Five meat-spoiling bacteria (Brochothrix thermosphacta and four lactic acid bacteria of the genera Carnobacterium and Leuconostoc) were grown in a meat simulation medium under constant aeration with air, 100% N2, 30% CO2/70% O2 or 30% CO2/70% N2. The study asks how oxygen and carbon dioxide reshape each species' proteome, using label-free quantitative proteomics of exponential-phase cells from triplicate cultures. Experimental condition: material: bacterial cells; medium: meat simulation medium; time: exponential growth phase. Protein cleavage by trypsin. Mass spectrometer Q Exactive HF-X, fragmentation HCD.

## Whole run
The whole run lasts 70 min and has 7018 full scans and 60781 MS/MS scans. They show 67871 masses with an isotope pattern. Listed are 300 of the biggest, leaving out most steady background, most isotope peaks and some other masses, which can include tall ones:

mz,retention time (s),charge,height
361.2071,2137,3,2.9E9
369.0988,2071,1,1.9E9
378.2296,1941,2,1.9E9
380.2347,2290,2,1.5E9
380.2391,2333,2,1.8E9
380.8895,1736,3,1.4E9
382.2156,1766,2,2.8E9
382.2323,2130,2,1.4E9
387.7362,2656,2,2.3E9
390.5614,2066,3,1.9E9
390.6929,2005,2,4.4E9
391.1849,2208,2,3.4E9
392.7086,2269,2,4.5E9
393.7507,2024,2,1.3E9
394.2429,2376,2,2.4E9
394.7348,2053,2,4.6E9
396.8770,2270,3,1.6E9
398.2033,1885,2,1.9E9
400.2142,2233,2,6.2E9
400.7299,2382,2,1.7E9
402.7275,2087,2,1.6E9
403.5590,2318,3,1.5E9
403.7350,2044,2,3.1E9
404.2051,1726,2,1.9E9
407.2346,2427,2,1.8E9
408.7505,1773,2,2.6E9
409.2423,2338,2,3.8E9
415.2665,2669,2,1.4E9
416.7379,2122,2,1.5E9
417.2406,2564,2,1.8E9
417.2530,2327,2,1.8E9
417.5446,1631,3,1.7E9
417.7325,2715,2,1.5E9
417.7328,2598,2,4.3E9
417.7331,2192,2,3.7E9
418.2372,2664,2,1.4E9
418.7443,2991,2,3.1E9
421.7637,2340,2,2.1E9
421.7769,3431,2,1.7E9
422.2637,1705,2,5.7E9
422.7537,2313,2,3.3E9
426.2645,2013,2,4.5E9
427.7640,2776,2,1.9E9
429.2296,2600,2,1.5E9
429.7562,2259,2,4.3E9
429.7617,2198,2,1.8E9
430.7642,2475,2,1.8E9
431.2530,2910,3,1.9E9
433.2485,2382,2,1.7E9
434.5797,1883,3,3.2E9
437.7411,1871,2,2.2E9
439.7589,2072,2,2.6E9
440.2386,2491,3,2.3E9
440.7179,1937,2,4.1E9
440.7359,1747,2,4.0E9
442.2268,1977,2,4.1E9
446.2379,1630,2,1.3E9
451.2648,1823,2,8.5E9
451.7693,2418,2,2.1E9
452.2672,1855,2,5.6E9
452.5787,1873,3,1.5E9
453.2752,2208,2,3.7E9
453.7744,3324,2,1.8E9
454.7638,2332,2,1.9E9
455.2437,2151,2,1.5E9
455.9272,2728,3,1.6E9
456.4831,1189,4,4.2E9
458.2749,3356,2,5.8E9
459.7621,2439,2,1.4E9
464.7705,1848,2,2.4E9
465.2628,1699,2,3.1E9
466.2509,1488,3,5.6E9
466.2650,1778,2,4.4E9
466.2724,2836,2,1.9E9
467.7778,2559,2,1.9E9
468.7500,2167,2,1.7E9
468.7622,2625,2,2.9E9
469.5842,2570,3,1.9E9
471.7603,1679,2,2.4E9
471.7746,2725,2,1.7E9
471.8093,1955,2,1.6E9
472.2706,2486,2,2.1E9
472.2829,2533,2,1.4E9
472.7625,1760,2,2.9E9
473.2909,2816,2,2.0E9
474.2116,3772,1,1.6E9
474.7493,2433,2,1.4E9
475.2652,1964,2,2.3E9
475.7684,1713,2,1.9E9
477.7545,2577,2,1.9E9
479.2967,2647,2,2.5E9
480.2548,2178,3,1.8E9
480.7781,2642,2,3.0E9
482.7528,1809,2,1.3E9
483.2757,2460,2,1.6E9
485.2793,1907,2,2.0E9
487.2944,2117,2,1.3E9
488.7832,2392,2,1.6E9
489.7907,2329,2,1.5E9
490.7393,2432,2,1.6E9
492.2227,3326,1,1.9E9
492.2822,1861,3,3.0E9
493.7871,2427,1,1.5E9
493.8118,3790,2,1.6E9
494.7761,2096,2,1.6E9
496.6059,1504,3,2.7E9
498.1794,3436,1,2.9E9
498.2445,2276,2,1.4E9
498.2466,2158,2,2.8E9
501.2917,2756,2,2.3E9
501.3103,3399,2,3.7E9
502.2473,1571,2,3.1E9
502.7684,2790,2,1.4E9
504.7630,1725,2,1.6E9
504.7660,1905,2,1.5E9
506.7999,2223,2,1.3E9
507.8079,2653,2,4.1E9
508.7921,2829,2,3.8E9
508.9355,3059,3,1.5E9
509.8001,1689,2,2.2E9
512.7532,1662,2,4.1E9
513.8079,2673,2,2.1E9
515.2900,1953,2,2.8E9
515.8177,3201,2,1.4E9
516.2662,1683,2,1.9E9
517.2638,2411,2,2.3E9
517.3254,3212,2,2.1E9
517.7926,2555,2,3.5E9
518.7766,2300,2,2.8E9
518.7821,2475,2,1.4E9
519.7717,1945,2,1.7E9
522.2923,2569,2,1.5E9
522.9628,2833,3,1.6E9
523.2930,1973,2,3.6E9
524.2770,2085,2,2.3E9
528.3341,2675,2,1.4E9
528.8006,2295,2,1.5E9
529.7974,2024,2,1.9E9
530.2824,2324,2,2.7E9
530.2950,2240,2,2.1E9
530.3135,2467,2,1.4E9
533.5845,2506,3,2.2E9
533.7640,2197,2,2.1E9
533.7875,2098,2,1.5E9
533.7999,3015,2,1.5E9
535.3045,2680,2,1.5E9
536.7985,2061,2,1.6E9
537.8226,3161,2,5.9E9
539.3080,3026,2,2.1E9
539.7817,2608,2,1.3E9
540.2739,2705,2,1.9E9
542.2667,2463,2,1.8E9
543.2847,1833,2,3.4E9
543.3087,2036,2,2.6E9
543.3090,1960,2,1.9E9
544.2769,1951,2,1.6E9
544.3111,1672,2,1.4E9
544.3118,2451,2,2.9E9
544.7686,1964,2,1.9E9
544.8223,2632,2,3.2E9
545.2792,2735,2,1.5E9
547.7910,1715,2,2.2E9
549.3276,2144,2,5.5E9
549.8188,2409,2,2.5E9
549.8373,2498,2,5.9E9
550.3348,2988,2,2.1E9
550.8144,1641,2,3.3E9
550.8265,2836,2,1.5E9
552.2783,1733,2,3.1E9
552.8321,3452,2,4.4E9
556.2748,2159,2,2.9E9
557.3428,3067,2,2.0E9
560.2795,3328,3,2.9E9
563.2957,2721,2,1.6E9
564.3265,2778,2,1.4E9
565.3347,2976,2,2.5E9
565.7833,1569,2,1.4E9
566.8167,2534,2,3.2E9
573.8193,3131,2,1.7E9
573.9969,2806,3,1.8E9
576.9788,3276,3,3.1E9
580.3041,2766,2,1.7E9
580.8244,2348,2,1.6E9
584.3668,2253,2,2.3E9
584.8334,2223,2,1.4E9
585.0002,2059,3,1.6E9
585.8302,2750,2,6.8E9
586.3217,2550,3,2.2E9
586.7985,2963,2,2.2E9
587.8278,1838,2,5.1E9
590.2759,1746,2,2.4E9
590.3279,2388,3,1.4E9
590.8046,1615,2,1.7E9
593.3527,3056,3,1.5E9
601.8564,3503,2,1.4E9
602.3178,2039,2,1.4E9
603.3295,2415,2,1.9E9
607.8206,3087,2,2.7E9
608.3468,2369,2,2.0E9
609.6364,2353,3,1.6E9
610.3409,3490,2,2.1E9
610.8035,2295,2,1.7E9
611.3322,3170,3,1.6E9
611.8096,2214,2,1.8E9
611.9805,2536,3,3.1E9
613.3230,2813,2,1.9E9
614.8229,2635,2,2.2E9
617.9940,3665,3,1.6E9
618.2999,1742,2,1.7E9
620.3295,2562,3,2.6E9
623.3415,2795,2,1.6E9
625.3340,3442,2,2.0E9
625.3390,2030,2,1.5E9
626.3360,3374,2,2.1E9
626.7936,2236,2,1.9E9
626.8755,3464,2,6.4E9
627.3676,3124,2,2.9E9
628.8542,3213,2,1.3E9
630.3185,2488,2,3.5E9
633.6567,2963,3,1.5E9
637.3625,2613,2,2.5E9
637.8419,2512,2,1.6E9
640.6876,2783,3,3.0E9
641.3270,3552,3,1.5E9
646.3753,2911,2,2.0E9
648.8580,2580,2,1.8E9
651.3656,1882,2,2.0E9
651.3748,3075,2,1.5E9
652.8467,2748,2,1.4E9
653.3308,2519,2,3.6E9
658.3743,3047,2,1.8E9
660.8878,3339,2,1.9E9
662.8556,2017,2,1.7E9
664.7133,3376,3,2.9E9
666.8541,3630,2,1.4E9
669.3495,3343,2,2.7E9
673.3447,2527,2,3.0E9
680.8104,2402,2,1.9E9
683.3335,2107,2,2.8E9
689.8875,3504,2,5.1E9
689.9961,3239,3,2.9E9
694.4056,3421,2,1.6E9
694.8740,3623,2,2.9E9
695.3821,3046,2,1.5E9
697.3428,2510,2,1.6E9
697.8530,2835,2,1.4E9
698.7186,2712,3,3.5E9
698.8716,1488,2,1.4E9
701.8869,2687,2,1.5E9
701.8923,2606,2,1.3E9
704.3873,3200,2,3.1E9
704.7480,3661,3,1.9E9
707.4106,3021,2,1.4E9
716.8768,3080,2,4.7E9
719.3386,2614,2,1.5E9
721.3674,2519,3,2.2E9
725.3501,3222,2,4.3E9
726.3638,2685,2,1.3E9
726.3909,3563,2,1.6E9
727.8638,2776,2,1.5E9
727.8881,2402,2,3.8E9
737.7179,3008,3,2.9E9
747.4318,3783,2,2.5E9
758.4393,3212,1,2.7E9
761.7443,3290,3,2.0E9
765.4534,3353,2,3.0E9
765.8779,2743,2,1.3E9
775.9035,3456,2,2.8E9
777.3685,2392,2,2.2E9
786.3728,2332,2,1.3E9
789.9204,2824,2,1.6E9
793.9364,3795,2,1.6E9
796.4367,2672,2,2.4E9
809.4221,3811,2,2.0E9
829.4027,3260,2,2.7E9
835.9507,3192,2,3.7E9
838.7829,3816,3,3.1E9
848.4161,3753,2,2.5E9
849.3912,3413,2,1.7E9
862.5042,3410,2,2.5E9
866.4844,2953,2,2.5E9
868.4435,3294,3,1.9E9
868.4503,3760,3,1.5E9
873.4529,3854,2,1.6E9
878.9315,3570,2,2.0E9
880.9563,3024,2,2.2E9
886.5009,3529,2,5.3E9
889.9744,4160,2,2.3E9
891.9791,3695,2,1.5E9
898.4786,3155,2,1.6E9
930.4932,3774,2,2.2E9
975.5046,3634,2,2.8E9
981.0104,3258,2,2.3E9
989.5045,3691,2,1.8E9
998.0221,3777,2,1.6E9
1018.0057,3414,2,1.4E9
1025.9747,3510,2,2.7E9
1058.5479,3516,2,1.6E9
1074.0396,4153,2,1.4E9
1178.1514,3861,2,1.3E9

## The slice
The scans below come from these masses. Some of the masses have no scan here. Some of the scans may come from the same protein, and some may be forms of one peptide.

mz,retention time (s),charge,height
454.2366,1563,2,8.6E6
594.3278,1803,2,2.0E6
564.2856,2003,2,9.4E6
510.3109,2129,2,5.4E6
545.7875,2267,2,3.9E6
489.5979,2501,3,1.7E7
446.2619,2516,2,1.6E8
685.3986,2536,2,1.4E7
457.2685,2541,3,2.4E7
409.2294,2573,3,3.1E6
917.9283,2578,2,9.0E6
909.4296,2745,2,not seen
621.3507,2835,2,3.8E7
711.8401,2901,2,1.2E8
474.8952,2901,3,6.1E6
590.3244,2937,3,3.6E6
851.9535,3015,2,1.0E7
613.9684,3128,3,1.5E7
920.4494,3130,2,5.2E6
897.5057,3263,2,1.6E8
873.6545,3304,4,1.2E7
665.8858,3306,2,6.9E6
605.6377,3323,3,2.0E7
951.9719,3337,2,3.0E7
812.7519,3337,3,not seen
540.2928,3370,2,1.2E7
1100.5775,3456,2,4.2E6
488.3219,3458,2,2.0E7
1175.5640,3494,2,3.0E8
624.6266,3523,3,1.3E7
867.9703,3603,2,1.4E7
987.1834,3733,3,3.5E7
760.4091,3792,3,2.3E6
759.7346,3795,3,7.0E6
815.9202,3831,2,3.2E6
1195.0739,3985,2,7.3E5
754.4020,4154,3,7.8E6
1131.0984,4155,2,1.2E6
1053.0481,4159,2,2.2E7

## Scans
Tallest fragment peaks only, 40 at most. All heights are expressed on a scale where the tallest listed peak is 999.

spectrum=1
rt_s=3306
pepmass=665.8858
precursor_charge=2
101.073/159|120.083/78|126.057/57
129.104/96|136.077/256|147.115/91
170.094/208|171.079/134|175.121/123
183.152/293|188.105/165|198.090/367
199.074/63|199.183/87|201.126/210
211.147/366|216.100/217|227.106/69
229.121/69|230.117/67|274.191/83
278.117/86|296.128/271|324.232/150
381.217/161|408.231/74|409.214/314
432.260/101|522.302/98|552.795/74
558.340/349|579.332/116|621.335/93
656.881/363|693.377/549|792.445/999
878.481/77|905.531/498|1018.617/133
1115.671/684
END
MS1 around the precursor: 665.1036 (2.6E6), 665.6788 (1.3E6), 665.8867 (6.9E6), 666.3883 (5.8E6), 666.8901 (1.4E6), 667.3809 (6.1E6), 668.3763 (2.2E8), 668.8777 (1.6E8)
First choice: QSPLIVNFSGIR
Assignment confidence: 0.99
Other possibilities: -
Source protein: Accessory Sec system protein Asp2 (asp2, A0AB35FYP7)
Matched peaks:
ion	m/z
y7	792.445
y10	1115.671
y6	693.377
y8	905.531
b2-H2O	198.090
internal-PL	211.147
prec-H2O^2	656.881
y10^2	558.340
b4-NH3	409.214
internal-PL-CO	183.152
b3-NH3	296.128
b2	216.100
a2	188.105
a1	101.073
internal-PLI	324.232
y9	1018.617
y1	175.121
y5	579.332
y4	432.260
b5-NH3	522.302
F immonium	120.083
b4-H2O	408.231
b2-NH3	199.074

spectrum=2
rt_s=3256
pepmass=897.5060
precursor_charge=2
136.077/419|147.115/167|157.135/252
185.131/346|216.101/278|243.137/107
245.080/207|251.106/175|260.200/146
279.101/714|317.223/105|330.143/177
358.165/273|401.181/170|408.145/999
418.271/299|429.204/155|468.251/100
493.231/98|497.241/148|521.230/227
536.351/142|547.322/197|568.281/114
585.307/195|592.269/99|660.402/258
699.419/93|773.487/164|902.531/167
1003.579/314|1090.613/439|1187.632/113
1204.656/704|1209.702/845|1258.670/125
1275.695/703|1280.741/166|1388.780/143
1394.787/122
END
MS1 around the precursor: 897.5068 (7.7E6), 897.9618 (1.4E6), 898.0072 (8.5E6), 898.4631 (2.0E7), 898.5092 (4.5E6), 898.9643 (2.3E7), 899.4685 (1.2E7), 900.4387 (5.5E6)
First choice: ALSQNAPTIQAYYILK
Assignment confidence: 0.99
Other possibilities: -
Source protein: Helix-turn-helix transcriptional regulator (KII88_08650, A0AB35G0Y9)
Matched peaks:
ion	m/z
y10	1209.702
Y immonium	136.077
b2	185.131
a2	157.135
b6	585.307
internal-SQN	330.143
internal-SQNA	401.181
y1	147.115
y11	1280.741
b5-NH3	497.241
y2	260.200
y4	536.351
b12	1258.670
y12	1394.787
b6-NH3	568.281
y5	699.419
Probably co-isolated: YDELANSTEILETGIK/2 at m/z 898.46, with b2 279.101, y3 317.223, b3 408.145, y4 418.271, b4 521.230, b5 592.269, y6 660.402, y7 773.487, y8 902.531, y9 1003.579, y10 1090.613, y11 1204.656, y12 1275.695, y13 1388.780

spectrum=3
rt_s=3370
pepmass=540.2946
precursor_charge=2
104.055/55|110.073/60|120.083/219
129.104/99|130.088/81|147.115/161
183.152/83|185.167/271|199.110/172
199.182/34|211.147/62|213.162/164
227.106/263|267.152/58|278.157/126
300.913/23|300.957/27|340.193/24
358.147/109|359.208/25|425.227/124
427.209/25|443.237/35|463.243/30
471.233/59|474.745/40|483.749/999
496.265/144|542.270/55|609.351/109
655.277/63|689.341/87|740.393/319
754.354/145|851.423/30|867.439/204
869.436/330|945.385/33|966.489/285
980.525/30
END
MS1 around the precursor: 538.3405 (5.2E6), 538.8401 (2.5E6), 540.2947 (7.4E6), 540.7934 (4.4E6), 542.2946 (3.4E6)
First choice: IPEMIAFMK
Assignment confidence: 0.99
Other possibilities: -
Source protein: Accessory Sec system protein Asp2 (asp2, A0AB35FYP7)
Matched peaks:
ion	m/z
y8^2	483.749
y7	869.436
y6	740.393
y8	966.489
internal-PE	227.106
F immonium	120.083
internal-PE-CO	199.110
y1	147.115
y4	496.265
y2	278.157
y3	425.227
y5	609.351
internal-PEM	358.147
y1-H2O	129.104
internal-PEMIAF	689.341
a2	183.152
y1-NH3	130.088
b2	211.147
b4	471.233
internal-PEMIA	542.270
M immonium	104.055
y8-H2O^2	474.745
a4	443.237
internal-MIAF	463.243
y7-H2O	851.423
b3	340.193

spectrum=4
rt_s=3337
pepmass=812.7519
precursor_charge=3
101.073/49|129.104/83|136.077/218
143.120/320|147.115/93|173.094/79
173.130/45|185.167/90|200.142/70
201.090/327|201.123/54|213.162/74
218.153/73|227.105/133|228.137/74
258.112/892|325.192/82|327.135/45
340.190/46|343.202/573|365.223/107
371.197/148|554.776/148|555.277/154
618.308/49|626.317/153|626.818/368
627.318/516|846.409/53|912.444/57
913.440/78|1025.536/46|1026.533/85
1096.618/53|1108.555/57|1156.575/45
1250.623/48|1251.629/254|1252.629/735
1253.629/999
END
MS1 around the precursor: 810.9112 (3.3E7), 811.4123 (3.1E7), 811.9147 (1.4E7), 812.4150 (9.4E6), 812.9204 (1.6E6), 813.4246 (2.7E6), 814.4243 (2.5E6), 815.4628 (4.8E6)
First choice: QQHPVGGIDDYQDYQVLIFAK as its M+2 isotope
Assignment confidence: 0.45
Other possibilities: -
Source protein: Accessory Sec system protein Asp2 (asp2, A0AB35FYP7), if the peptide is right
Matched peaks:
ion	m/z
Y immonium	136.077
y3	365.223
y1	147.115
y2	218.153
y2-NH3	201.123
y9	1096.618
a1	101.073

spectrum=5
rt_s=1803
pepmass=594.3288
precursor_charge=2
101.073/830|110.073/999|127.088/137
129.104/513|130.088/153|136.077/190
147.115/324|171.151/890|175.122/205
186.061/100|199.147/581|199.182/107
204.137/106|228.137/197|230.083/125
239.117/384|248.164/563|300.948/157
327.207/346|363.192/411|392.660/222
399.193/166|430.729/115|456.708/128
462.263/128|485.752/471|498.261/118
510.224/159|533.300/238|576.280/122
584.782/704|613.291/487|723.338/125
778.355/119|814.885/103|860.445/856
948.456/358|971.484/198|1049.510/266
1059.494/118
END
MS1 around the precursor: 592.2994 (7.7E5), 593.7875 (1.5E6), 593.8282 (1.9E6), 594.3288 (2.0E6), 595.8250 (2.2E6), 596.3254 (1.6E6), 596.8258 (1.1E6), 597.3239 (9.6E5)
First choice: unidentified

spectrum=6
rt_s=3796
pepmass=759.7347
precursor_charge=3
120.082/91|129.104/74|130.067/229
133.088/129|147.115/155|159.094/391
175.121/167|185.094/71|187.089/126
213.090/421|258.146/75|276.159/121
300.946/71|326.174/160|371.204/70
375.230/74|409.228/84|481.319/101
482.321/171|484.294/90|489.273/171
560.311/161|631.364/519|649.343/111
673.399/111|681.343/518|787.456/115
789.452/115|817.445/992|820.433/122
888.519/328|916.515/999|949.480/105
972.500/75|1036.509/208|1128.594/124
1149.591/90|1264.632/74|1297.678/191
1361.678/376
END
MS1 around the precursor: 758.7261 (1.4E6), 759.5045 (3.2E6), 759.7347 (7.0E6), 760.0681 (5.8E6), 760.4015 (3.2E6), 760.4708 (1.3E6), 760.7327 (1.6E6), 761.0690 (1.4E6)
First choice: RVDLFWVPDLSEM[Oxidation]LANVEK
Assignment confidence: 0.99
Other possibilities: -
Source protein: Helix-turn-helix transcriptional regulator (KII88_08650, A0AB35G0Y9)
Matched peaks:
ion	m/z
b7	916.515
b6	817.445
b5	631.364
y12^2	681.343
internal-PD	213.090
W immonium	159.094
y12	1361.678
a7	888.519
y9	1036.509
y12-CH4SO	1297.678
y4	489.273
y5	560.311
internal-PDL	326.174
y1	147.115
b9	1128.594
y7	820.433
y2	276.159
a6	789.452
y6	673.399
y12-CH4SO^2	649.343
y8	949.480
F immonium	120.082
b4	484.294
y10	1149.591
b6^2	409.228
y2-H2O	258.146
y11	1264.632
y1-H2O	129.104
y3	375.230
internal-PD-CO	185.094
b3	371.204

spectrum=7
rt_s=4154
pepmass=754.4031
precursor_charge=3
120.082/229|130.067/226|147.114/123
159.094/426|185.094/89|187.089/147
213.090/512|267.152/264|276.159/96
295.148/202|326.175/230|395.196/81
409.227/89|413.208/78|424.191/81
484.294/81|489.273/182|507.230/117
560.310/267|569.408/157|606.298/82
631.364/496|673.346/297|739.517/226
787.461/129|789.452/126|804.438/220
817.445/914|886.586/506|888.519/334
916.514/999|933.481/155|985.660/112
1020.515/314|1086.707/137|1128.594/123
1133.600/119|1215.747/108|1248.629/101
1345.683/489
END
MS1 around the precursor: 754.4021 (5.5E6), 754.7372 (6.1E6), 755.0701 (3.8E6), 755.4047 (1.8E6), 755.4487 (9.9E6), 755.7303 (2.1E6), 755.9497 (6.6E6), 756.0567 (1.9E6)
Against scan 6, the neutral mass is about 15.99 Da lighter. Shared peaks include scan 6's b6, b6^2, b7, b9, y1, y2, y4 and y5. Shifted by that mass: scan 6's y7 to 804.438, y8 to 933.481, y9 to 1020.515, y10 to 1133.600, y11 to 1248.629.
First choice: RVDLFWVPDLSEMLANVEK
Assignment confidence: 0.99
Other possibilities: -
Source protein: Helix-turn-helix transcriptional regulator (KII88_08650, A0AB35G0Y9)
Matched peaks:
ion	m/z
b7	916.514
b6	817.445
internal-PD	213.090
b5	631.364
y12	1345.683
W immonium	159.094
a7	888.519
y9	1020.515
y12^2	673.346
y5	560.310
internal-PDL	326.175
F immonium	120.082
y7	804.438
y4	489.273
y8	933.481
a6	789.452
y1	147.114
b9	1128.594
y10	1133.600
y11	1248.629
y2	276.159
internal-PD-CO	185.094
b6^2	409.227
b4	484.294
internal-PDLS	413.208

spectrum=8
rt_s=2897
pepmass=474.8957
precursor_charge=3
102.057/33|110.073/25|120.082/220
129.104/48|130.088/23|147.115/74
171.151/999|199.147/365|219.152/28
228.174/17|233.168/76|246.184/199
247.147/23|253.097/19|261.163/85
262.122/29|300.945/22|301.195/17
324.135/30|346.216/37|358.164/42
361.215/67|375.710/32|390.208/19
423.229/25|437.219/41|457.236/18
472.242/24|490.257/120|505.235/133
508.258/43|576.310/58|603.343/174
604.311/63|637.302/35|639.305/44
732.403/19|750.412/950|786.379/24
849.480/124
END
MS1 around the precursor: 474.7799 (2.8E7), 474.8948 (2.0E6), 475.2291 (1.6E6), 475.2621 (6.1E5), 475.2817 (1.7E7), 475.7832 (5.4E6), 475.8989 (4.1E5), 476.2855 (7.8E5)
First choice: HDALAEFSEFEK
Assignment confidence: 0.90
Other possibilities: -
Source protein: Helix-turn-helix transcriptional regulator (KII88_08650, A0AB35G0Y9)
Matched peaks:
ion	m/z
F immonium	120.082
y1	147.115
y1-H2O	129.104
y5	639.305
b5	508.258
b4	437.219
b6	637.302
E immonium	102.057
b3	324.135
y3	423.229
H immonium	110.073
y6	786.379
y1-NH3	130.088
b2	253.097
Probably co-isolated: VVFLEDVK/2 at m/z 474.78, with b2 199.147, y2 246.184, b3 346.216, y3 361.215, y4 490.257, y5 603.343, y6 750.412, y7 849.480

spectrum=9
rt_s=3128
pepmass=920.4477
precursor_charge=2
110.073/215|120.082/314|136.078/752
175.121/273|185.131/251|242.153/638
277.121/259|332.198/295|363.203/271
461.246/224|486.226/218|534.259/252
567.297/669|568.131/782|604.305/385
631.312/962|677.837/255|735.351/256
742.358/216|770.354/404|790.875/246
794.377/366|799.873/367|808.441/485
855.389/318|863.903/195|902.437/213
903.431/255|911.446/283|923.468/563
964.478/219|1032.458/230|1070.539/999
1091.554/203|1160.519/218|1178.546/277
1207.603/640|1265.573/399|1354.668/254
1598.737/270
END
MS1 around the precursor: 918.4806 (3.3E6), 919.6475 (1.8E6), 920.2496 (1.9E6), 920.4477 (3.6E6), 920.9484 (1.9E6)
First choice: IQEDFHFDQIGFSTR
Assignment confidence: 0.99
Other possibilities: -
Source protein: Accessory Sec system protein Asp2 (asp2, A0AB35FYP7)
Matched peaks:
ion	m/z
y9	1070.539
y5	567.297
y10	1207.603
b2	242.153
y8	923.468
y7	808.441
b6	770.354
y10^2	604.305
y13^2	799.873
y14-NH3^2	855.389
F immonium	120.082
prec-H2O^2	911.446
y1	175.121
y3	363.203
y13	1598.737
y12^2	735.351
y11^2	677.837
y11	1354.668
y13-H2O^2	790.875
b8	1032.458
b4	486.226
b9	1160.519
a6	742.358
H immonium	110.073
y14^2	863.903

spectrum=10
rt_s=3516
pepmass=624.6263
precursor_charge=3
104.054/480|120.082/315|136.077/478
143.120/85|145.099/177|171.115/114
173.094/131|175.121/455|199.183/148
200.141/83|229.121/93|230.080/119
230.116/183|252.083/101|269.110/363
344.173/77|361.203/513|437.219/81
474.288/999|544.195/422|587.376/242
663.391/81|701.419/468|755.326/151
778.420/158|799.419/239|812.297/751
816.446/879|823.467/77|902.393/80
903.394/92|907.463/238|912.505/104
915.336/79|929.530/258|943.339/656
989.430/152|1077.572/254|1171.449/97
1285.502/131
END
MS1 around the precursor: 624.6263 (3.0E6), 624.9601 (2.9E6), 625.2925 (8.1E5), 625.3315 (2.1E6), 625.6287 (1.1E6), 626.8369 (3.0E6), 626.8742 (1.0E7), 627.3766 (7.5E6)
First choice: MHPDDTDMLDNILWR
Assignment confidence: 0.99
Other possibilities: -
Source protein: Accessory Sec system protein Asp2 (asp2, A0AB35FYP7)
Matched peaks:
ion	m/z
y3	474.288
y6	816.446
b7	812.297
b8	943.339
y2	361.203
M immonium	104.054
y5	701.419
y1	175.121
internal-PDDTD	544.195
b2	269.110
y7	929.530
y4	587.376
y6-NH3	799.419
b11	1285.502
internal-DN	230.080
y7-NH3	912.505
b10	1171.449
internal-LD	229.121
y2-NH3	344.173
Probably co-isolated: TAGLEDIIFDR/2 at m/z 625.33, with b2 173.094, b3 230.116, y3 437.219, y5 663.391, y6 778.420, y7 907.463, y9 1077.572

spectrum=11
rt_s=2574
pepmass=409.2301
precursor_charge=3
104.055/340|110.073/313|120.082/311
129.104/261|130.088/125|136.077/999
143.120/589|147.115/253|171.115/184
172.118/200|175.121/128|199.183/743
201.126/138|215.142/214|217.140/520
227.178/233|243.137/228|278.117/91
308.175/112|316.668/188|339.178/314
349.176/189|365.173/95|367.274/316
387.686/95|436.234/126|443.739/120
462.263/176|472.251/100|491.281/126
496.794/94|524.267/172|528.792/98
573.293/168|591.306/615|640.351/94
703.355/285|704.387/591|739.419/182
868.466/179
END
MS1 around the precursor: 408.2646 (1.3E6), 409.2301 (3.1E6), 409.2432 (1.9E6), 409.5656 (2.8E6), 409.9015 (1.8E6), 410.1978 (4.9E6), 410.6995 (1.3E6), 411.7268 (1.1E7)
First choice: MLLEVNHLEK
Assignment confidence: 0.99
Other possibilities: -
Source protein: ABC transporter ATP-binding protein (KII88_05035, A0AB35FZC9)
Matched peaks:
ion	m/z
a2	217.140
M immonium	104.055
H immonium	110.073
y1-H2O	129.104
y1	147.115
y6	739.419
y7	868.466
y8^2	491.281
y1-NH3	130.088
y5	640.351

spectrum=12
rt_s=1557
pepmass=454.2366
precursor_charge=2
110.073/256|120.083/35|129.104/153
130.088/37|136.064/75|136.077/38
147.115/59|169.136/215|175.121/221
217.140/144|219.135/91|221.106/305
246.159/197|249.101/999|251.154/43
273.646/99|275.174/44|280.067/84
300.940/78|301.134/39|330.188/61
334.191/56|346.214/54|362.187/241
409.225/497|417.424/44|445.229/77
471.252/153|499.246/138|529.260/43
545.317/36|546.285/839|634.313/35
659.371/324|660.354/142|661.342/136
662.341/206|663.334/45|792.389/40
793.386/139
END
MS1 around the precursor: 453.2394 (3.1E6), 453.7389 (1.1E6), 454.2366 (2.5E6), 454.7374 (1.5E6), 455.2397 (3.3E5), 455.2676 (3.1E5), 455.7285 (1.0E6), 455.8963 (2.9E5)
First choice: [Gln->pyro-Glu]-QHLHYAR
Assignment confidence: 0.99
Other possibilities: -
Source protein: Helix-turn-helix transcriptional regulator (KII88_08650, A0AB35G0Y9)
Matched peaks:
ion	m/z
b2	249.101
y4	546.285
y3	409.225
y5	659.371
a2	221.106
H immonium	110.073
b3	362.187
y1	175.121
y2	246.159
a4	471.252
b4	499.246
y4^2	273.646
prec-H2O^2	445.229
y5^2	330.188
a3	334.191
y4-NH3	529.260
internal-HL	251.154
internal-HY	301.134
Y immonium	136.077

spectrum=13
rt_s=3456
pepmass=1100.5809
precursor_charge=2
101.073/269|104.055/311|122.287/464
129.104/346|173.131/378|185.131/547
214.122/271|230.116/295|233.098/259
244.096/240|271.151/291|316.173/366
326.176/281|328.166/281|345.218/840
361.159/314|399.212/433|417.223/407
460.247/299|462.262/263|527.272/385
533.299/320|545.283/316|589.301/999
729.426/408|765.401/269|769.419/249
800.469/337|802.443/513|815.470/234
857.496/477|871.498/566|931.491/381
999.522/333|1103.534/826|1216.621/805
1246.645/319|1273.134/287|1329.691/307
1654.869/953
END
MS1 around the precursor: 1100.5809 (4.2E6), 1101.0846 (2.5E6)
First choice: ALMTQPDLILGDEPTAALDSK as its M+1 isotope
Assignment confidence: 0.99
Other possibilities: -
Source protein: ABC transporter ATP-binding protein (KII88_05035, A0AB35FZC9)
Matched peaks:
ion	m/z
y16	1654.869
y11	1103.534
y12	1216.621
b2	185.131
y8	802.443
b4-H2O	399.212
b4	417.223
b5-H2O	527.272
y9	931.491
b3	316.173
y1-H2O	129.104
y5	533.299
b5	545.283
internal-MTQ	361.159
M immonium	104.055
internal-TQ	230.116
internal-PDL	326.176
Q immonium	101.073
y4	462.262
internal-MT	233.098

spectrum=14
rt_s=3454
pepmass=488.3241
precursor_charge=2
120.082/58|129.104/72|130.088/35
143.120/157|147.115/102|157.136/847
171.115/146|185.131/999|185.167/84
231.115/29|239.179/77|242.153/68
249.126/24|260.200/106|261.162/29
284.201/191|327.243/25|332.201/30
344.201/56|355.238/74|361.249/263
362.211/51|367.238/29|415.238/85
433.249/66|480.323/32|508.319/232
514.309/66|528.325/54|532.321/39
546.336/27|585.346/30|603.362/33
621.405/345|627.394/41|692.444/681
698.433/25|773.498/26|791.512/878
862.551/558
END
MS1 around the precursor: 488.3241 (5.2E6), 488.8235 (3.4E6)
First choice: IAVALFTLK
Assignment confidence: 0.99
Other possibilities: -
Source protein: Accessory Sec system protein Asp2 (asp2, A0AB35FYP7)
Matched peaks:
ion	m/z
b2	185.131
y7	791.512
a2	157.136
y6	692.444
y8	862.551
y5	621.405
y3	361.249
y4	508.319
b3	284.201
internal-AV-CO	143.120
internal-AV	171.115
y2	260.200
y1	147.115
b4	355.238
y1-H2O	129.104
internal-AVA	242.153
internal-ALFT	433.249
F immonium	120.082
internal-LFT-H2O	344.201
internal-LFT	362.211
y1-NH3	130.088
internal-ALF	332.201
internal-LF	261.162
internal-FT-H2O	231.115
y7-H2O	773.498
a4	327.243
b7-H2O	698.433
internal-FT	249.126

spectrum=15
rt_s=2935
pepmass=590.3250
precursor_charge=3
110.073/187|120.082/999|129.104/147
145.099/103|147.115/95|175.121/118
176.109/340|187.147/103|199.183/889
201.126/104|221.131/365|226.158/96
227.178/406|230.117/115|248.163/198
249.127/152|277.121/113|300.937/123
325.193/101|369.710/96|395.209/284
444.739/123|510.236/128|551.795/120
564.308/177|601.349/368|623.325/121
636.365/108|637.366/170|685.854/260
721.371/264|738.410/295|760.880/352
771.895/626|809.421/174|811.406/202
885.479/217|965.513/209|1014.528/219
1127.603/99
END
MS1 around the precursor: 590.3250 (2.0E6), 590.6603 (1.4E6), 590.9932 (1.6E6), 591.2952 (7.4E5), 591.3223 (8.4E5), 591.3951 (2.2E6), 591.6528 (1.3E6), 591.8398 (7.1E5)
First choice: LLTANELEFHGALQGR
Assignment confidence: 0.99
Other possibilities: -
Source protein: Helix-turn-helix transcriptional regulator (KII88_08650, A0AB35G0Y9)
Matched peaks:
ion	m/z
F immonium	120.082
a2	199.183
y14^2	771.895
b2	227.178
y6	601.349
y7	738.410
y13^2	721.371
y12^2	685.854
y9	1014.528
y8	885.479
H immonium	110.073
y10^2	564.308
internal-EF-CO	249.127
y1	175.121
internal-EF	277.121
y10	1127.603
y7^2	369.710

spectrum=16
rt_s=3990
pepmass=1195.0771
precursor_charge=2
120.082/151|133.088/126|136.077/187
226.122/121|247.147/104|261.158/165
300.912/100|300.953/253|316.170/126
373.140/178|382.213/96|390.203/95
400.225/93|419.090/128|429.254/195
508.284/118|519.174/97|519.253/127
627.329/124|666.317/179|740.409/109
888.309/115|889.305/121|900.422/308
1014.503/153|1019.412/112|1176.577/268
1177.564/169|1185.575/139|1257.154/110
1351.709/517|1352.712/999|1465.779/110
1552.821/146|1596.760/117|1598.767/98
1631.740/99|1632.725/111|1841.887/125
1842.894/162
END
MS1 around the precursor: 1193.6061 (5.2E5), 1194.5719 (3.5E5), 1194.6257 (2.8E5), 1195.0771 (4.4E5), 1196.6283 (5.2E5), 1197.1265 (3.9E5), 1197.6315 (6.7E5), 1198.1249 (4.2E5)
First choice: QDEYDGQSLPQLLSFFEENK as its M+2 isotope
Assignment confidence: 0.65
Other possibilities: QDEYDGQSLPQ[Deamidated]LLSFFEENK as its M+1 isotope (0.25)
Source protein: Accessory Sec system protein Asp2 (asp2, A0AB35FYP7)
Matched peaks for the first candidate:
ion	m/z
y11+i	1352.712
y11	1351.709
y7	900.422
Y immonium	136.077
y5	666.317
b3	373.140
y2	261.158
F immonium	120.082
b9-NH3	1019.412
b4-NH3	519.174
y3	390.203

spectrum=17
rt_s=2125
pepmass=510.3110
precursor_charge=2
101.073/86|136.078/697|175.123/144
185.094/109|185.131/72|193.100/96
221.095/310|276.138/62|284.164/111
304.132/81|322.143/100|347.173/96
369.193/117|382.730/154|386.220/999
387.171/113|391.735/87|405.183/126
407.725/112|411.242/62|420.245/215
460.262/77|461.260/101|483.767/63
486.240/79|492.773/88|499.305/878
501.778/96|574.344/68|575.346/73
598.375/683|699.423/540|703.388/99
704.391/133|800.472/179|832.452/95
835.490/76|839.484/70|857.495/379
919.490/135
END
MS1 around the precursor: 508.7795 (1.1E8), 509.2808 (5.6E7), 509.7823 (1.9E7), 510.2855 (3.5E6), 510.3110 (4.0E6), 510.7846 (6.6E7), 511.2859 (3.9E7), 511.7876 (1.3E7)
First choice: unidentified

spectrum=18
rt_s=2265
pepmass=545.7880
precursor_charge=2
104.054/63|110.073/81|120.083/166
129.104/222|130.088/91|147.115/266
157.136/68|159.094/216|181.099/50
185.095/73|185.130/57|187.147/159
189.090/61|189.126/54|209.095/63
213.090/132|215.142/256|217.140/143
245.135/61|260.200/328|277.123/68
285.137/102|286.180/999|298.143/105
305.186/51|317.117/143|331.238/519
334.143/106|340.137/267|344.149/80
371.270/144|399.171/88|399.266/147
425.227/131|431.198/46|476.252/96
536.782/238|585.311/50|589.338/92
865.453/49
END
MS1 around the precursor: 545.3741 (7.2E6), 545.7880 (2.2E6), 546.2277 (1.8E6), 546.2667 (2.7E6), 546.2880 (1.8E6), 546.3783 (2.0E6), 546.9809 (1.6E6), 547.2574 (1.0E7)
First choice: QPFELSGGQK
Assignment confidence: 0.90
Other possibilities: -
Source protein: ABC transporter ATP-binding protein (KII88_05035, A0AB35FZC9)
Matched peaks:
ion	m/z
y1	147.115
prec-H2O^2	536.782
F immonium	120.083
y5	476.252
y6	589.338
y1-NH3	130.088
b2-NH3	209.095
y8	865.453

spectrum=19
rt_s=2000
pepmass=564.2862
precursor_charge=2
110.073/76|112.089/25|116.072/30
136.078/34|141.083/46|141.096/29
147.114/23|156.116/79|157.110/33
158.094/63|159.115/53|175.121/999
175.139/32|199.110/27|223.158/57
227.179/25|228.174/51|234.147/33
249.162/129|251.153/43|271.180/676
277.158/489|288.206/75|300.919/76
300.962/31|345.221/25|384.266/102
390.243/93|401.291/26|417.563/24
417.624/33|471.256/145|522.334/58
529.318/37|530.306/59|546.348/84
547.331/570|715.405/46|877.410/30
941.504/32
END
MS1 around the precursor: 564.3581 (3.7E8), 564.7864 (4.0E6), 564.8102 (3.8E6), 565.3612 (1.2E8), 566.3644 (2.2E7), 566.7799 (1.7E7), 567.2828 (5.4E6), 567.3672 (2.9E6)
First choice: HIENVDWSK
Assignment confidence: 0.90
Other possibilities: -
Source protein: Accessory Sec system protein Asp2 (asp2, A0AB35FYP7)
Matched peaks:
ion	m/z
H immonium	110.073
a2	223.158
b2	251.153
y2	234.147
y7	877.410
y1	147.114

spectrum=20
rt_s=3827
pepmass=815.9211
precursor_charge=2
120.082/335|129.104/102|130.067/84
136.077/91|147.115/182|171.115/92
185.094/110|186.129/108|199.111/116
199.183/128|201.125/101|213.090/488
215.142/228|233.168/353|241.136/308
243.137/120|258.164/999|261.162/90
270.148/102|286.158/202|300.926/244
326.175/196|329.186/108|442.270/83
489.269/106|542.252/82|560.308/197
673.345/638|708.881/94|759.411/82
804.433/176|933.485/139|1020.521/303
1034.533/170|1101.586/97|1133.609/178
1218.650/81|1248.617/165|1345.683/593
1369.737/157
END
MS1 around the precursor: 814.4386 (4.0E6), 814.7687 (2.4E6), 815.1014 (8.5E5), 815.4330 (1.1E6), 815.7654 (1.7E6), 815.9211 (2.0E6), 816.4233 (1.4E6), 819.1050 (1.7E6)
Against scan 7, the neutral mass is about 630.36 Da lighter. Shared peaks include scan 7's y5, y7, y8, y9, y10, y11, y12 and y12^2. Shifted by that mass: scan 7's b7 to 286.158 (b2 here).
First choice: WVPDLSEMLANVEK
Assignment confidence: 0.99
Other possibilities: -
Source protein: Helix-turn-helix transcriptional regulator (KII88_08650, A0AB35G0Y9)
Matched peaks:
ion	m/z
a2	258.164
y12^2	673.345
y12	1345.683
internal-PD	213.090
y9	1020.521
b2	286.158
y5	560.308
internal-PDL	326.175
y1	147.115
y10	1133.609
y7	804.433
y11	1248.617
y8	933.485
internal-PD-CO	185.094
y4	489.269
y1-H2O	129.104
internal-LS	201.125
internal-PDLSE	542.252

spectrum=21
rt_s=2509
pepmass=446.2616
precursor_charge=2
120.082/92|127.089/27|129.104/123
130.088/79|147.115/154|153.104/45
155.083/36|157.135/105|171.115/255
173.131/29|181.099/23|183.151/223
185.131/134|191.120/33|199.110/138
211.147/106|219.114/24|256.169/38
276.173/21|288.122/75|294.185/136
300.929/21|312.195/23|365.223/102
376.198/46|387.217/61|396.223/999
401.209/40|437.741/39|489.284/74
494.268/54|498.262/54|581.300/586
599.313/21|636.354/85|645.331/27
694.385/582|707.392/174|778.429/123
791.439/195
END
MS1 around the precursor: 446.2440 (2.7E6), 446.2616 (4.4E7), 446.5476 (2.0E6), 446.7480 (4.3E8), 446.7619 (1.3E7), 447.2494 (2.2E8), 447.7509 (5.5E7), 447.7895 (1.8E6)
First choice: IAAFLSNR
Assignment confidence: 0.99
Other possibilities: -
Source protein: Helix-turn-helix transcriptional regulator (KII88_08650, A0AB35G0Y9)
Matched peaks:
ion	m/z
y6	707.392
b2	185.131
y7	778.429
a2	157.135
F immonium	120.082
y5	636.354
y4	489.284
y3	376.198
b3	256.169
Probably co-isolated: TPLSEAFK/2 at m/z 446.75, with y1 147.115, b2 199.110, y2 294.185, b3 312.195, y3 365.223, y4 494.268, y5 581.300, b6 599.313, y6 694.385, y7 791.439

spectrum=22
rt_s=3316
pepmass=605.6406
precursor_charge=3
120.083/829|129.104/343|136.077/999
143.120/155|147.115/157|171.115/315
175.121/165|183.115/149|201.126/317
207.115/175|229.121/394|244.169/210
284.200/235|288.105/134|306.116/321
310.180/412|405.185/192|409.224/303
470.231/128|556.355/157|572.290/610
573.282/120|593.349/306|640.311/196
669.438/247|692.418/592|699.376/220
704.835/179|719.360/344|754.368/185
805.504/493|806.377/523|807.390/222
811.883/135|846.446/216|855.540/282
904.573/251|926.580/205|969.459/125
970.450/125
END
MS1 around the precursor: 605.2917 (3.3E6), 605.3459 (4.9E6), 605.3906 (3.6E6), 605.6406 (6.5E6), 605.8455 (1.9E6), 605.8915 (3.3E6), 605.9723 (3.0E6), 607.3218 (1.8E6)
First choice: KTPSLGDFYSFYAYR
Assignment confidence: 0.99
Other possibilities: -
Source protein: Helix-turn-helix transcriptional regulator (KII88_08650, A0AB35G0Y9)
Matched peaks:
ion	m/z
Y immonium	136.077
F immonium	120.083
y4	572.290
b3-NH3	310.180
y5	719.360
internal-SL	201.126
y3	409.224
b7	699.376
b8	846.446
y1	175.121
internal-SL-H2O	183.115
b14-H2O^2	811.883
internal-PSLGD	470.231
y7	969.459
Probably co-isolated: VALASVLALQPK/2 at m/z 605.39, with y1 147.115, b2 171.115, y2 244.169, b3 284.200, y5 556.355, y6 669.438, y8 855.540, y9 926.580

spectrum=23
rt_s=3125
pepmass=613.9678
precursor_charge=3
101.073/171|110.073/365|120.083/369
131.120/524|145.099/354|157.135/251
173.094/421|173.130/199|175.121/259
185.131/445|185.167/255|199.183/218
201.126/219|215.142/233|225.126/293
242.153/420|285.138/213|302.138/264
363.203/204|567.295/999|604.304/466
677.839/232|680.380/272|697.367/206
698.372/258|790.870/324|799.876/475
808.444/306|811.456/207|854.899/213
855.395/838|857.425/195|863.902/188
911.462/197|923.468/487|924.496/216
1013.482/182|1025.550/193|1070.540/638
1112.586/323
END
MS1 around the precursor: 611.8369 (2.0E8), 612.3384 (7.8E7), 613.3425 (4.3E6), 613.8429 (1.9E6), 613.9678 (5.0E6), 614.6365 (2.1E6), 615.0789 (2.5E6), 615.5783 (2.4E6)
Same neutral mass as scan 9, at another charge and at about the same time. Shared peaks include scan 9's y5, y7, y8, y9, y10^2, y11^2, y13^2 and y14^2.
First choice: IQEDFHFDQIGFSTR
Assignment confidence: 0.99
Other possibilities: -
Source protein: Accessory Sec system protein Asp2 (asp2, A0AB35FYP7)
Matched peaks:
ion	m/z
y5	567.295
y14-NH3^2	855.395
y9	1070.540
y8	923.468
y13^2	799.876
y10^2	604.304
b2	242.153
F immonium	120.083
H immonium	110.073
y13-H2O^2	790.870
y7	808.444
b2-NH3	225.126
y6	680.380
y1	175.121
y11^2	677.839
internal-FH	285.138
y14-H2O^2	854.899
y3	363.203
y14^2	863.902
Q immonium	101.073

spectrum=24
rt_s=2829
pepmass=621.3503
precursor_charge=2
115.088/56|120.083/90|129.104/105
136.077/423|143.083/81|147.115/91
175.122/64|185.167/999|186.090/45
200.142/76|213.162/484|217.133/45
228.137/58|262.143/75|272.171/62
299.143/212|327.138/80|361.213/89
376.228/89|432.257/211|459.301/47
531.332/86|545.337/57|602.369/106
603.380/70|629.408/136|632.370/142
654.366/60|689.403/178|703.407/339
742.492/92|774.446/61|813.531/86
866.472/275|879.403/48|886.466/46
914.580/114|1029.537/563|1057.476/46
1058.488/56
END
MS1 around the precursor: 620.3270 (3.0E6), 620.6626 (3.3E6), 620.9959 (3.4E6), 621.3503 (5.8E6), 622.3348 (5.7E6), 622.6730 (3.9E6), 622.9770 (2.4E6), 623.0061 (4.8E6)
First choice: VIYYASLAVDK
Assignment confidence: 0.99
Other possibilities: -
Source protein: Helix-turn-helix transcriptional regulator (KII88_08650, A0AB35G0Y9)
Matched peaks:
ion	m/z
a2	185.167
y9	1029.537
b2	213.162
Y immonium	136.077
y7	703.407
y8	866.472
internal-YY-CO	299.143
y6	632.370
y1-H2O	129.104
y1	147.115
y3	361.213
b3	376.228
internal-YY	327.138
y2	262.143
y5	545.337
Probably co-isolated: AAGQTALGIGLAAK/2 at m/z 621.37, with b2 143.083, y5 459.301, y7 629.408, y8 742.492, y9 813.531, y10 914.580

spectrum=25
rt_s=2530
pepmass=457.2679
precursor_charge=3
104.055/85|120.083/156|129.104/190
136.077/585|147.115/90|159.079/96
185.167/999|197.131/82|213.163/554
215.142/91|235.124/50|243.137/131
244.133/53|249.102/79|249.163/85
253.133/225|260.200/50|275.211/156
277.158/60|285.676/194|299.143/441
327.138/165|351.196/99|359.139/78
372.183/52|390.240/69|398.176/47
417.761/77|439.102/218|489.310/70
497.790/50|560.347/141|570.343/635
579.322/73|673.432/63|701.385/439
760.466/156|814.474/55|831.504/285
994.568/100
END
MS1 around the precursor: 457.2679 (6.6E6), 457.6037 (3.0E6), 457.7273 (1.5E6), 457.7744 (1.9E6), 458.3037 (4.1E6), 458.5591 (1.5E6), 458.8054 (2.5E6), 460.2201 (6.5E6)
Relative to scan 24, this peptide measures about 128.10 Da heavier. The peaks in common include that scan's b2 and y1. Shifted by that mass: that scan's y2 to 390.240 (y3 here), y3 to 489.310 (y4 here), y5 to 673.432 (y6 here), y6 to 760.466 (y7 here), y7 to 831.504 (y8 here).
First choice: VIYYASLAVDKK
Assignment confidence: 0.99
Other possibilities: -
Source protein: Helix-turn-helix transcriptional regulator (KII88_08650, A0AB35G0Y9)
Matched peaks:
ion	m/z
a2	185.167
Y immonium	136.077
b2	213.163
internal-YY-CO	299.143
y8	831.504
y1-H2O	129.104
internal-YY	327.138
y2	275.211
y7	760.466
y5	560.347
y9	994.568
internal-AS	159.079
y1	147.115
internal-IY-CO	249.163
y10^2	579.322
y4	489.310
y3	390.240
y6	673.432
internal-IY	277.158
y8-NH3	814.474
internal-DK	244.133
y9^2	497.790
internal-YYA	398.176

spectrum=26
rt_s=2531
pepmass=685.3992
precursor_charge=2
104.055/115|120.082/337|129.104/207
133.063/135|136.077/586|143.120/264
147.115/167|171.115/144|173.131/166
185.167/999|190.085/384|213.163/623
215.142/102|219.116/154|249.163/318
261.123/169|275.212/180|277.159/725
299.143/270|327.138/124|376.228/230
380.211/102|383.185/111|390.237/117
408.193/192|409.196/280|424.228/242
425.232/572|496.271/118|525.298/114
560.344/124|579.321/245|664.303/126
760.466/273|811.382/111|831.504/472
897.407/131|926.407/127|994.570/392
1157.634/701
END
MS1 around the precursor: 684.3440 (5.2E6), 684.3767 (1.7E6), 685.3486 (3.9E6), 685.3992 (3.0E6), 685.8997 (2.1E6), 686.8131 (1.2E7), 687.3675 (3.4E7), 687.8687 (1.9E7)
Same neutral mass as scan 25, at another charge and at about the same time. Shared peaks include scan 25's y1, y2, y3, y5, y7, y8, y9 and y10^2.
First choice: VIYYASLAVDKK
Assignment confidence: 0.99
Other possibilities: -
Source protein: Helix-turn-helix transcriptional regulator (KII88_08650, A0AB35G0Y9)
Matched peaks:
ion	m/z
a2	185.167
internal-IY	277.159
y10	1157.634
b2	213.163
Y immonium	136.077
y8	831.504
y9	994.570
internal-IY-CO	249.163
y7	760.466
internal-YY-CO	299.143
internal-AV-CO	143.120
y10^2	579.321
b3	376.228
y1-H2O	129.104
y2	275.212
y1	147.115
internal-AV	171.115
internal-YY	327.138
y5	560.344
y3	390.237

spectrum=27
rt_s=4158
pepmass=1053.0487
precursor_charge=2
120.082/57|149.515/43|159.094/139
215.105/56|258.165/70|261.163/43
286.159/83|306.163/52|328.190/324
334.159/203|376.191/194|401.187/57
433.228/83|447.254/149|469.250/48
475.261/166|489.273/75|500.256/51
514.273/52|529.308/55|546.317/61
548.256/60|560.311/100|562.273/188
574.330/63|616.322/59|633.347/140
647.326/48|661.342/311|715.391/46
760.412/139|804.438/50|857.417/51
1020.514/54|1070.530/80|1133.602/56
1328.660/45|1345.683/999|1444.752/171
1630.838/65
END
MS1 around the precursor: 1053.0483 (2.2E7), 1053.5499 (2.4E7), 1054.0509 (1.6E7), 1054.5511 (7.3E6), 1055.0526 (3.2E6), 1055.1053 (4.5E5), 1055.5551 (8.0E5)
Relative to scan 7, this peptide measures about 156.10 Da lighter. Recurring here: that scan's y4, y5, y7, y9, y10 and y12. Moved by the same mass: scan 7's b4 to 328.190 (b3 here), b5 to 475.261 (b4 here), b6 to 661.342 (b5 here), b7 to 760.412 (b6 here).
First choice: VDLFWVPDLSEMLANVEK
Assignment confidence: 0.99
Other possibilities: -
Source protein: Helix-turn-helix transcriptional regulator (KII88_08650, A0AB35G0Y9)
Matched peaks:
ion	m/z
y12	1345.683
b3	328.190
b5	661.342
internal-FW	334.159
internal-DLF	376.191
internal-DLFW	562.273
y13	1444.752
b4	475.261
a5	633.347
b6	760.412
W immonium	159.094
y5	560.311
internal-FWV	433.228
internal-WV	286.159
y4	489.273
internal-WV-CO	258.165
y14	1630.838
internal-LFWV	546.317
F immonium	120.082
y10	1133.602
b2	215.105
y9	1020.514
internal-FW-CO	306.163
y7	804.438
y12-NH3	1328.660
internal-LF	261.163

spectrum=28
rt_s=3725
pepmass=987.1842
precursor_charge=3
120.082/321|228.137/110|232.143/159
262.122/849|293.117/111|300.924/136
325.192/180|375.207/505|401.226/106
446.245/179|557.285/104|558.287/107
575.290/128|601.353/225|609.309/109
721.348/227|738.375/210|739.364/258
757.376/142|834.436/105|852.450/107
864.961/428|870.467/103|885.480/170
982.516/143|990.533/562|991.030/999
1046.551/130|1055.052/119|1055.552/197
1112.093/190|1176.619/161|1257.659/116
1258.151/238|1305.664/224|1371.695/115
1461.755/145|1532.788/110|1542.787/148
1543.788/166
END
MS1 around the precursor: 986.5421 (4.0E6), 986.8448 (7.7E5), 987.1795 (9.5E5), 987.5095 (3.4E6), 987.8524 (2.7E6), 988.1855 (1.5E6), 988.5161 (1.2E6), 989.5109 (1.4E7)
First choice: FNLAYELEPNLLTANELEFHGALQGR
Assignment confidence: 0.90
Other possibilities: -
Source protein: Helix-turn-helix transcriptional regulator (KII88_08650, A0AB35G0Y9)
Matched peaks:
ion	m/z
y18^2+i	991.030
b2	262.122
y18^2	990.533
b3	375.207
F immonium	120.082
y22^2+i	1258.151
y6	601.353
y19^2+i	1055.552
internal-PNL	325.192
b4	446.245
y8	885.480
y14+i	1543.788
y2	232.143
y14	1542.787
y19^2	1055.052
y22^2	1257.659
internal-YE	293.117
internal-NL	228.137
b5	609.309

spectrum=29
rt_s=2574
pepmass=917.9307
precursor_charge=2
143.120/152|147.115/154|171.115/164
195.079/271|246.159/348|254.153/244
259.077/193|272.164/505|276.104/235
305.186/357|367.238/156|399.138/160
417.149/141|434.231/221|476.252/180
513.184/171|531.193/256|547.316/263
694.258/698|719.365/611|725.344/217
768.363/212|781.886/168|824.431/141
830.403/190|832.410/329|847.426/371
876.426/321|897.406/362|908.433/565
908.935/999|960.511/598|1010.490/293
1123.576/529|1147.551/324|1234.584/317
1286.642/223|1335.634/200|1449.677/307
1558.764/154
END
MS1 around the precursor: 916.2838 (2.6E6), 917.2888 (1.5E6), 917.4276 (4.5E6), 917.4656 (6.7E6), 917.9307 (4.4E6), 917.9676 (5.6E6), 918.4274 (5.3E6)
First choice: QM[Oxidation]GTNYYLQGDIESAK as its M+1 isotope
Assignment confidence: 0.98
Other possibilities: -
Source protein: Helix-turn-helix transcriptional regulator (KII88_08650, A0AB35G0Y9)
Matched peaks:
ion	m/z
prec-H2O^2+i	908.935
b6-NH3	694.258
y7	719.365
y9	960.511
prec-H2O^2	908.433
y10	1123.576
y8	847.426
y3	305.186
y5	547.316
b5-NH3	531.193
b2	276.104
y11	1286.642
y4	434.231
b2-NH3	259.077
y8-NH3	830.403
y1	147.115
y14	1558.764
b4-NH3	417.149

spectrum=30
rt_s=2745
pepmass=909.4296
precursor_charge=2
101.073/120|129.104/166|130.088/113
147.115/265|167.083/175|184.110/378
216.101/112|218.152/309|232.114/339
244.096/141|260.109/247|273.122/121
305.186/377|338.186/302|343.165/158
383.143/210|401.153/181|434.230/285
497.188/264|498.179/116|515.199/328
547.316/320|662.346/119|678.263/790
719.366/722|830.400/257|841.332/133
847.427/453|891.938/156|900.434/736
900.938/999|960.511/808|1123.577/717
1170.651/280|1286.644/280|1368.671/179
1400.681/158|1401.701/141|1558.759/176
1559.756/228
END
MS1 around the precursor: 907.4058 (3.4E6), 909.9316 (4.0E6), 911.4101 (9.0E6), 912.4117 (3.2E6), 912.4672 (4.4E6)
First choice: QMGTNYYLQGDIESAK
Assignment confidence: 0.90
Other possibilities: -
Source protein: Helix-turn-helix transcriptional regulator (KII88_08650, A0AB35G0Y9)
Matched peaks:
ion	m/z
prec-H2O^2+i	900.938
y9	960.511
b6-NH3	678.263
prec-H2O^2	900.434
y7	719.366
y10	1123.577
y8	847.427
y3	305.186
a2	232.114
b5-NH3	515.199
y5	547.316
y2	218.152
y4	434.230
y11	1286.644
y1	147.115
y8-NH3	830.400
b2	260.109
y14+i	1559.756
b4-NH3	401.153
y14	1558.759
y1-H2O	129.104
y12	1400.681
b7-NH3	841.332
internal-GTN	273.122
a1	101.073
y6	662.346
y1-NH3	130.088
internal-TN	216.101

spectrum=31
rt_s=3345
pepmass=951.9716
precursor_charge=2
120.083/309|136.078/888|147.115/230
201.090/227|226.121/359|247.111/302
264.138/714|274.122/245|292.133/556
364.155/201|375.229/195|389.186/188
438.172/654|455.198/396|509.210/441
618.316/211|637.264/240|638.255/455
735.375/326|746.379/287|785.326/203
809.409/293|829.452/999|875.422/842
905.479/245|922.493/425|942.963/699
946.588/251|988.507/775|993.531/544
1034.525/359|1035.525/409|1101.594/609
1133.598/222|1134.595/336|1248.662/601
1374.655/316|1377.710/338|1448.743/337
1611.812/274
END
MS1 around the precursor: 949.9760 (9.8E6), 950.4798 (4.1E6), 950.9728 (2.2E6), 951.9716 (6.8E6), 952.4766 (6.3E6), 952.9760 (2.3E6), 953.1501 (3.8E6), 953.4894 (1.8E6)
First choice: QYYAEFLIEQNELDK
Assignment confidence: 0.99
Other possibilities: -
Source protein: Helix-turn-helix transcriptional regulator (KII88_08650, A0AB35G0Y9)
Matched peaks:
ion	m/z
Y immonium	136.078
y7	875.422
y8	988.507
a2	264.138
prec-H2O^2	942.963
b3-NH3	438.172
y9	1101.594
y10	1248.662
b2	292.133
b5-NH3	638.255
b4-NH3	509.210
b3	455.198
y11	1377.710
y12	1448.743
F immonium	120.083
y6	746.379
y13	1611.812
b2-H2O	274.122
b5-H2O	637.264
y1	147.115
internal-AE	201.090
y5	618.316
b6-NH3	785.326
internal-YAE	364.155
y3	375.229
Probably co-isolated: DIAMHVAAIAPQYVSDDEVPTEVVER/3 at m/z 952.15, with b8 809.409, y7 829.452, b9 922.493, b10 993.531, y12 1374.655

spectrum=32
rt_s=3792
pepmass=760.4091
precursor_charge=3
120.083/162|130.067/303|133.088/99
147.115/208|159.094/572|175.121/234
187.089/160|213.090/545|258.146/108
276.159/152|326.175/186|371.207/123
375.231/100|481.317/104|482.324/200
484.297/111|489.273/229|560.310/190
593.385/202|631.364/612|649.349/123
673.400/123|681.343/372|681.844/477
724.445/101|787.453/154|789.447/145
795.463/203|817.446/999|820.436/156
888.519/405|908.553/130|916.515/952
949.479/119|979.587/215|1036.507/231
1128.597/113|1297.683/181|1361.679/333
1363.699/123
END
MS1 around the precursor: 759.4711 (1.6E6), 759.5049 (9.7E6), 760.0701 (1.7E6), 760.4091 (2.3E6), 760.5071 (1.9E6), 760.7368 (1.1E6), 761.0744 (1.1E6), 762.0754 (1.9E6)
First choice: RVDLFWVPDLSEM[Oxidation]LANVEK as its M+2 isotope
Assignment confidence: 0.90
Other possibilities: -
Source protein: Helix-turn-helix transcriptional regulator (KII88_08650, A0AB35G0Y9)
Matched peaks:
ion	m/z
b6	817.446
b7	916.515
b5	631.364
W immonium	159.094
internal-PD	213.090
y12^2+i	681.844
a7	888.519
y12^2	681.343
y12	1361.679
y9	1036.507
y4	489.273
y1	147.115
y5	560.310
internal-PDL	326.175
y12-CH4SO	1297.683
F immonium	120.083
y7	820.436
y2	276.159
a6	789.447
b3	371.207
y6	673.400
y8	949.479
b9	1128.597
b4	484.297
y2-H2O	258.146
y3	375.231

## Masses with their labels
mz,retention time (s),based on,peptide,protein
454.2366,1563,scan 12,[Gln->pyro-Glu]-QHLHYAR,Helix-turn-helix transcriptional regulator (A0AB35G0Y9)
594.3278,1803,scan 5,unlabelled,-
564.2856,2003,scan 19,HIENVDWSK,asp2
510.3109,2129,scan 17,unlabelled,-
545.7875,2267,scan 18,QPFELSGGQK,ABC transporter ATP-binding protein (A0AB35FZC9)
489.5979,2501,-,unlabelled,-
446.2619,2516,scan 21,IAAFLSNR,Helix-turn-helix transcriptional regulator (A0AB35G0Y9)
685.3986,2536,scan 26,VIYYASLAVDKK,Helix-turn-helix transcriptional regulator (A0AB35G0Y9)
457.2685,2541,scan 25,VIYYASLAVDKK,Helix-turn-helix transcriptional regulator (A0AB35G0Y9)
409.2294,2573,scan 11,MLLEVNHLEK,ABC transporter ATP-binding protein (A0AB35FZC9)
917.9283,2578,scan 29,QM[Oxidation]GTNYYLQGDIESAK as its M+1 isotope,Helix-turn-helix transcriptional regulator (A0AB35G0Y9)
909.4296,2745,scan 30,QMGTNYYLQGDIESAK,Helix-turn-helix transcriptional regulator (A0AB35G0Y9)
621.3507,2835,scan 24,VIYYASLAVDK,Helix-turn-helix transcriptional regulator (A0AB35G0Y9)
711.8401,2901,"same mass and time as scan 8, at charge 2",HDALAEFSEFEK,Helix-turn-helix transcriptional regulator (A0AB35G0Y9)
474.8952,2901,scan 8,HDALAEFSEFEK,Helix-turn-helix transcriptional regulator (A0AB35G0Y9)
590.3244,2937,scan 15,LLTANELEFHGALQGR,Helix-turn-helix transcriptional regulator (A0AB35G0Y9)
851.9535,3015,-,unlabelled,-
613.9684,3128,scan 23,IQEDFHFDQIGFSTR,asp2
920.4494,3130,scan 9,IQEDFHFDQIGFSTR,asp2
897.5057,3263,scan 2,ALSQNAPTIQAYYILK,Helix-turn-helix transcriptional regulator (A0AB35G0Y9)
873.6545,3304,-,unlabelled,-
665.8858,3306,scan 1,QSPLIVNFSGIR,asp2
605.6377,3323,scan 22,KTPSLGDFYSFYAYR,Helix-turn-helix transcriptional regulator (A0AB35G0Y9)
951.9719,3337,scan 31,QYYAEFLIEQNELDK,Helix-turn-helix transcriptional regulator (A0AB35G0Y9)
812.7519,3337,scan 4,QQHPVGGIDDYQDYQVLIFAK as its M+2 isotope (only a guess),"asp2, if the peptide is right"
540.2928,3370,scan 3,IPEMIAFMK,asp2
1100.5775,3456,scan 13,ALMTQPDLILGDEPTAALDSK as its M+1 isotope,ABC transporter ATP-binding protein (A0AB35FZC9)
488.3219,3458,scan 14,IAVALFTLK,asp2
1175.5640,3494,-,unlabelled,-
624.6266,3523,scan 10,MHPDDTDMLDNILWR,asp2
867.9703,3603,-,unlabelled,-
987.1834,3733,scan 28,FNLAYELEPNLLTANELEFHGALQGR,Helix-turn-helix transcriptional regulator (A0AB35G0Y9)
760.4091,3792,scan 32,RVDLFWVPDLSEM[Oxidation]LANVEK as its M+2 isotope,Helix-turn-helix transcriptional regulator (A0AB35G0Y9)
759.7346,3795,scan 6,RVDLFWVPDLSEM[Oxidation]LANVEK,Helix-turn-helix transcriptional regulator (A0AB35G0Y9)
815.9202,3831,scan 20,WVPDLSEMLANVEK,Helix-turn-helix transcriptional regulator (A0AB35G0Y9)
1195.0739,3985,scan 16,QDEYDGQSLPQLLSFFEENK as its M+2 isotope (uncertain),asp2
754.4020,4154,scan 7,RVDLFWVPDLSEMLANVEK,Helix-turn-helix transcriptional regulator (A0AB35G0Y9)
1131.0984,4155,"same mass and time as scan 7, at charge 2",RVDLFWVPDLSEMLANVEK,Helix-turn-helix transcriptional regulator (A0AB35G0Y9)
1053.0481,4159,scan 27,VDLFWVPDLSEMLANVEK,Helix-turn-helix transcriptional regulator (A0AB35G0Y9)

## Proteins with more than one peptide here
- Scans 1, 3, 9, 10, 14, 16, 19 and 23: 7 peptides of Accessory Sec system protein Asp2 (asp2, A0AB35FYP7). These scans cover residues 110-124, 283-294, 417-469 and 485-493 of its 508 residues. Scan 4 may belong here too.
- Scans 2, 6, 7, 8, 12, 15, 20, 21, 22, 24, 25, 26, 27, 28, 29, 30, 31 and 32: 14 peptides of Helix-turn-helix transcriptional regulator (KII88_08650, A0AB35G0Y9). These scans cover residues 91-118, 132-173, 176-216, 231-249 and 259-273 of its 288 residues.
- Scans 11, 13 and 18: 3 peptides of ABC transporter ATP-binding protein (KII88_05035, A0AB35FZC9). These scans cover residues 1-10, 141-150 and 158-178 of its 250 residues.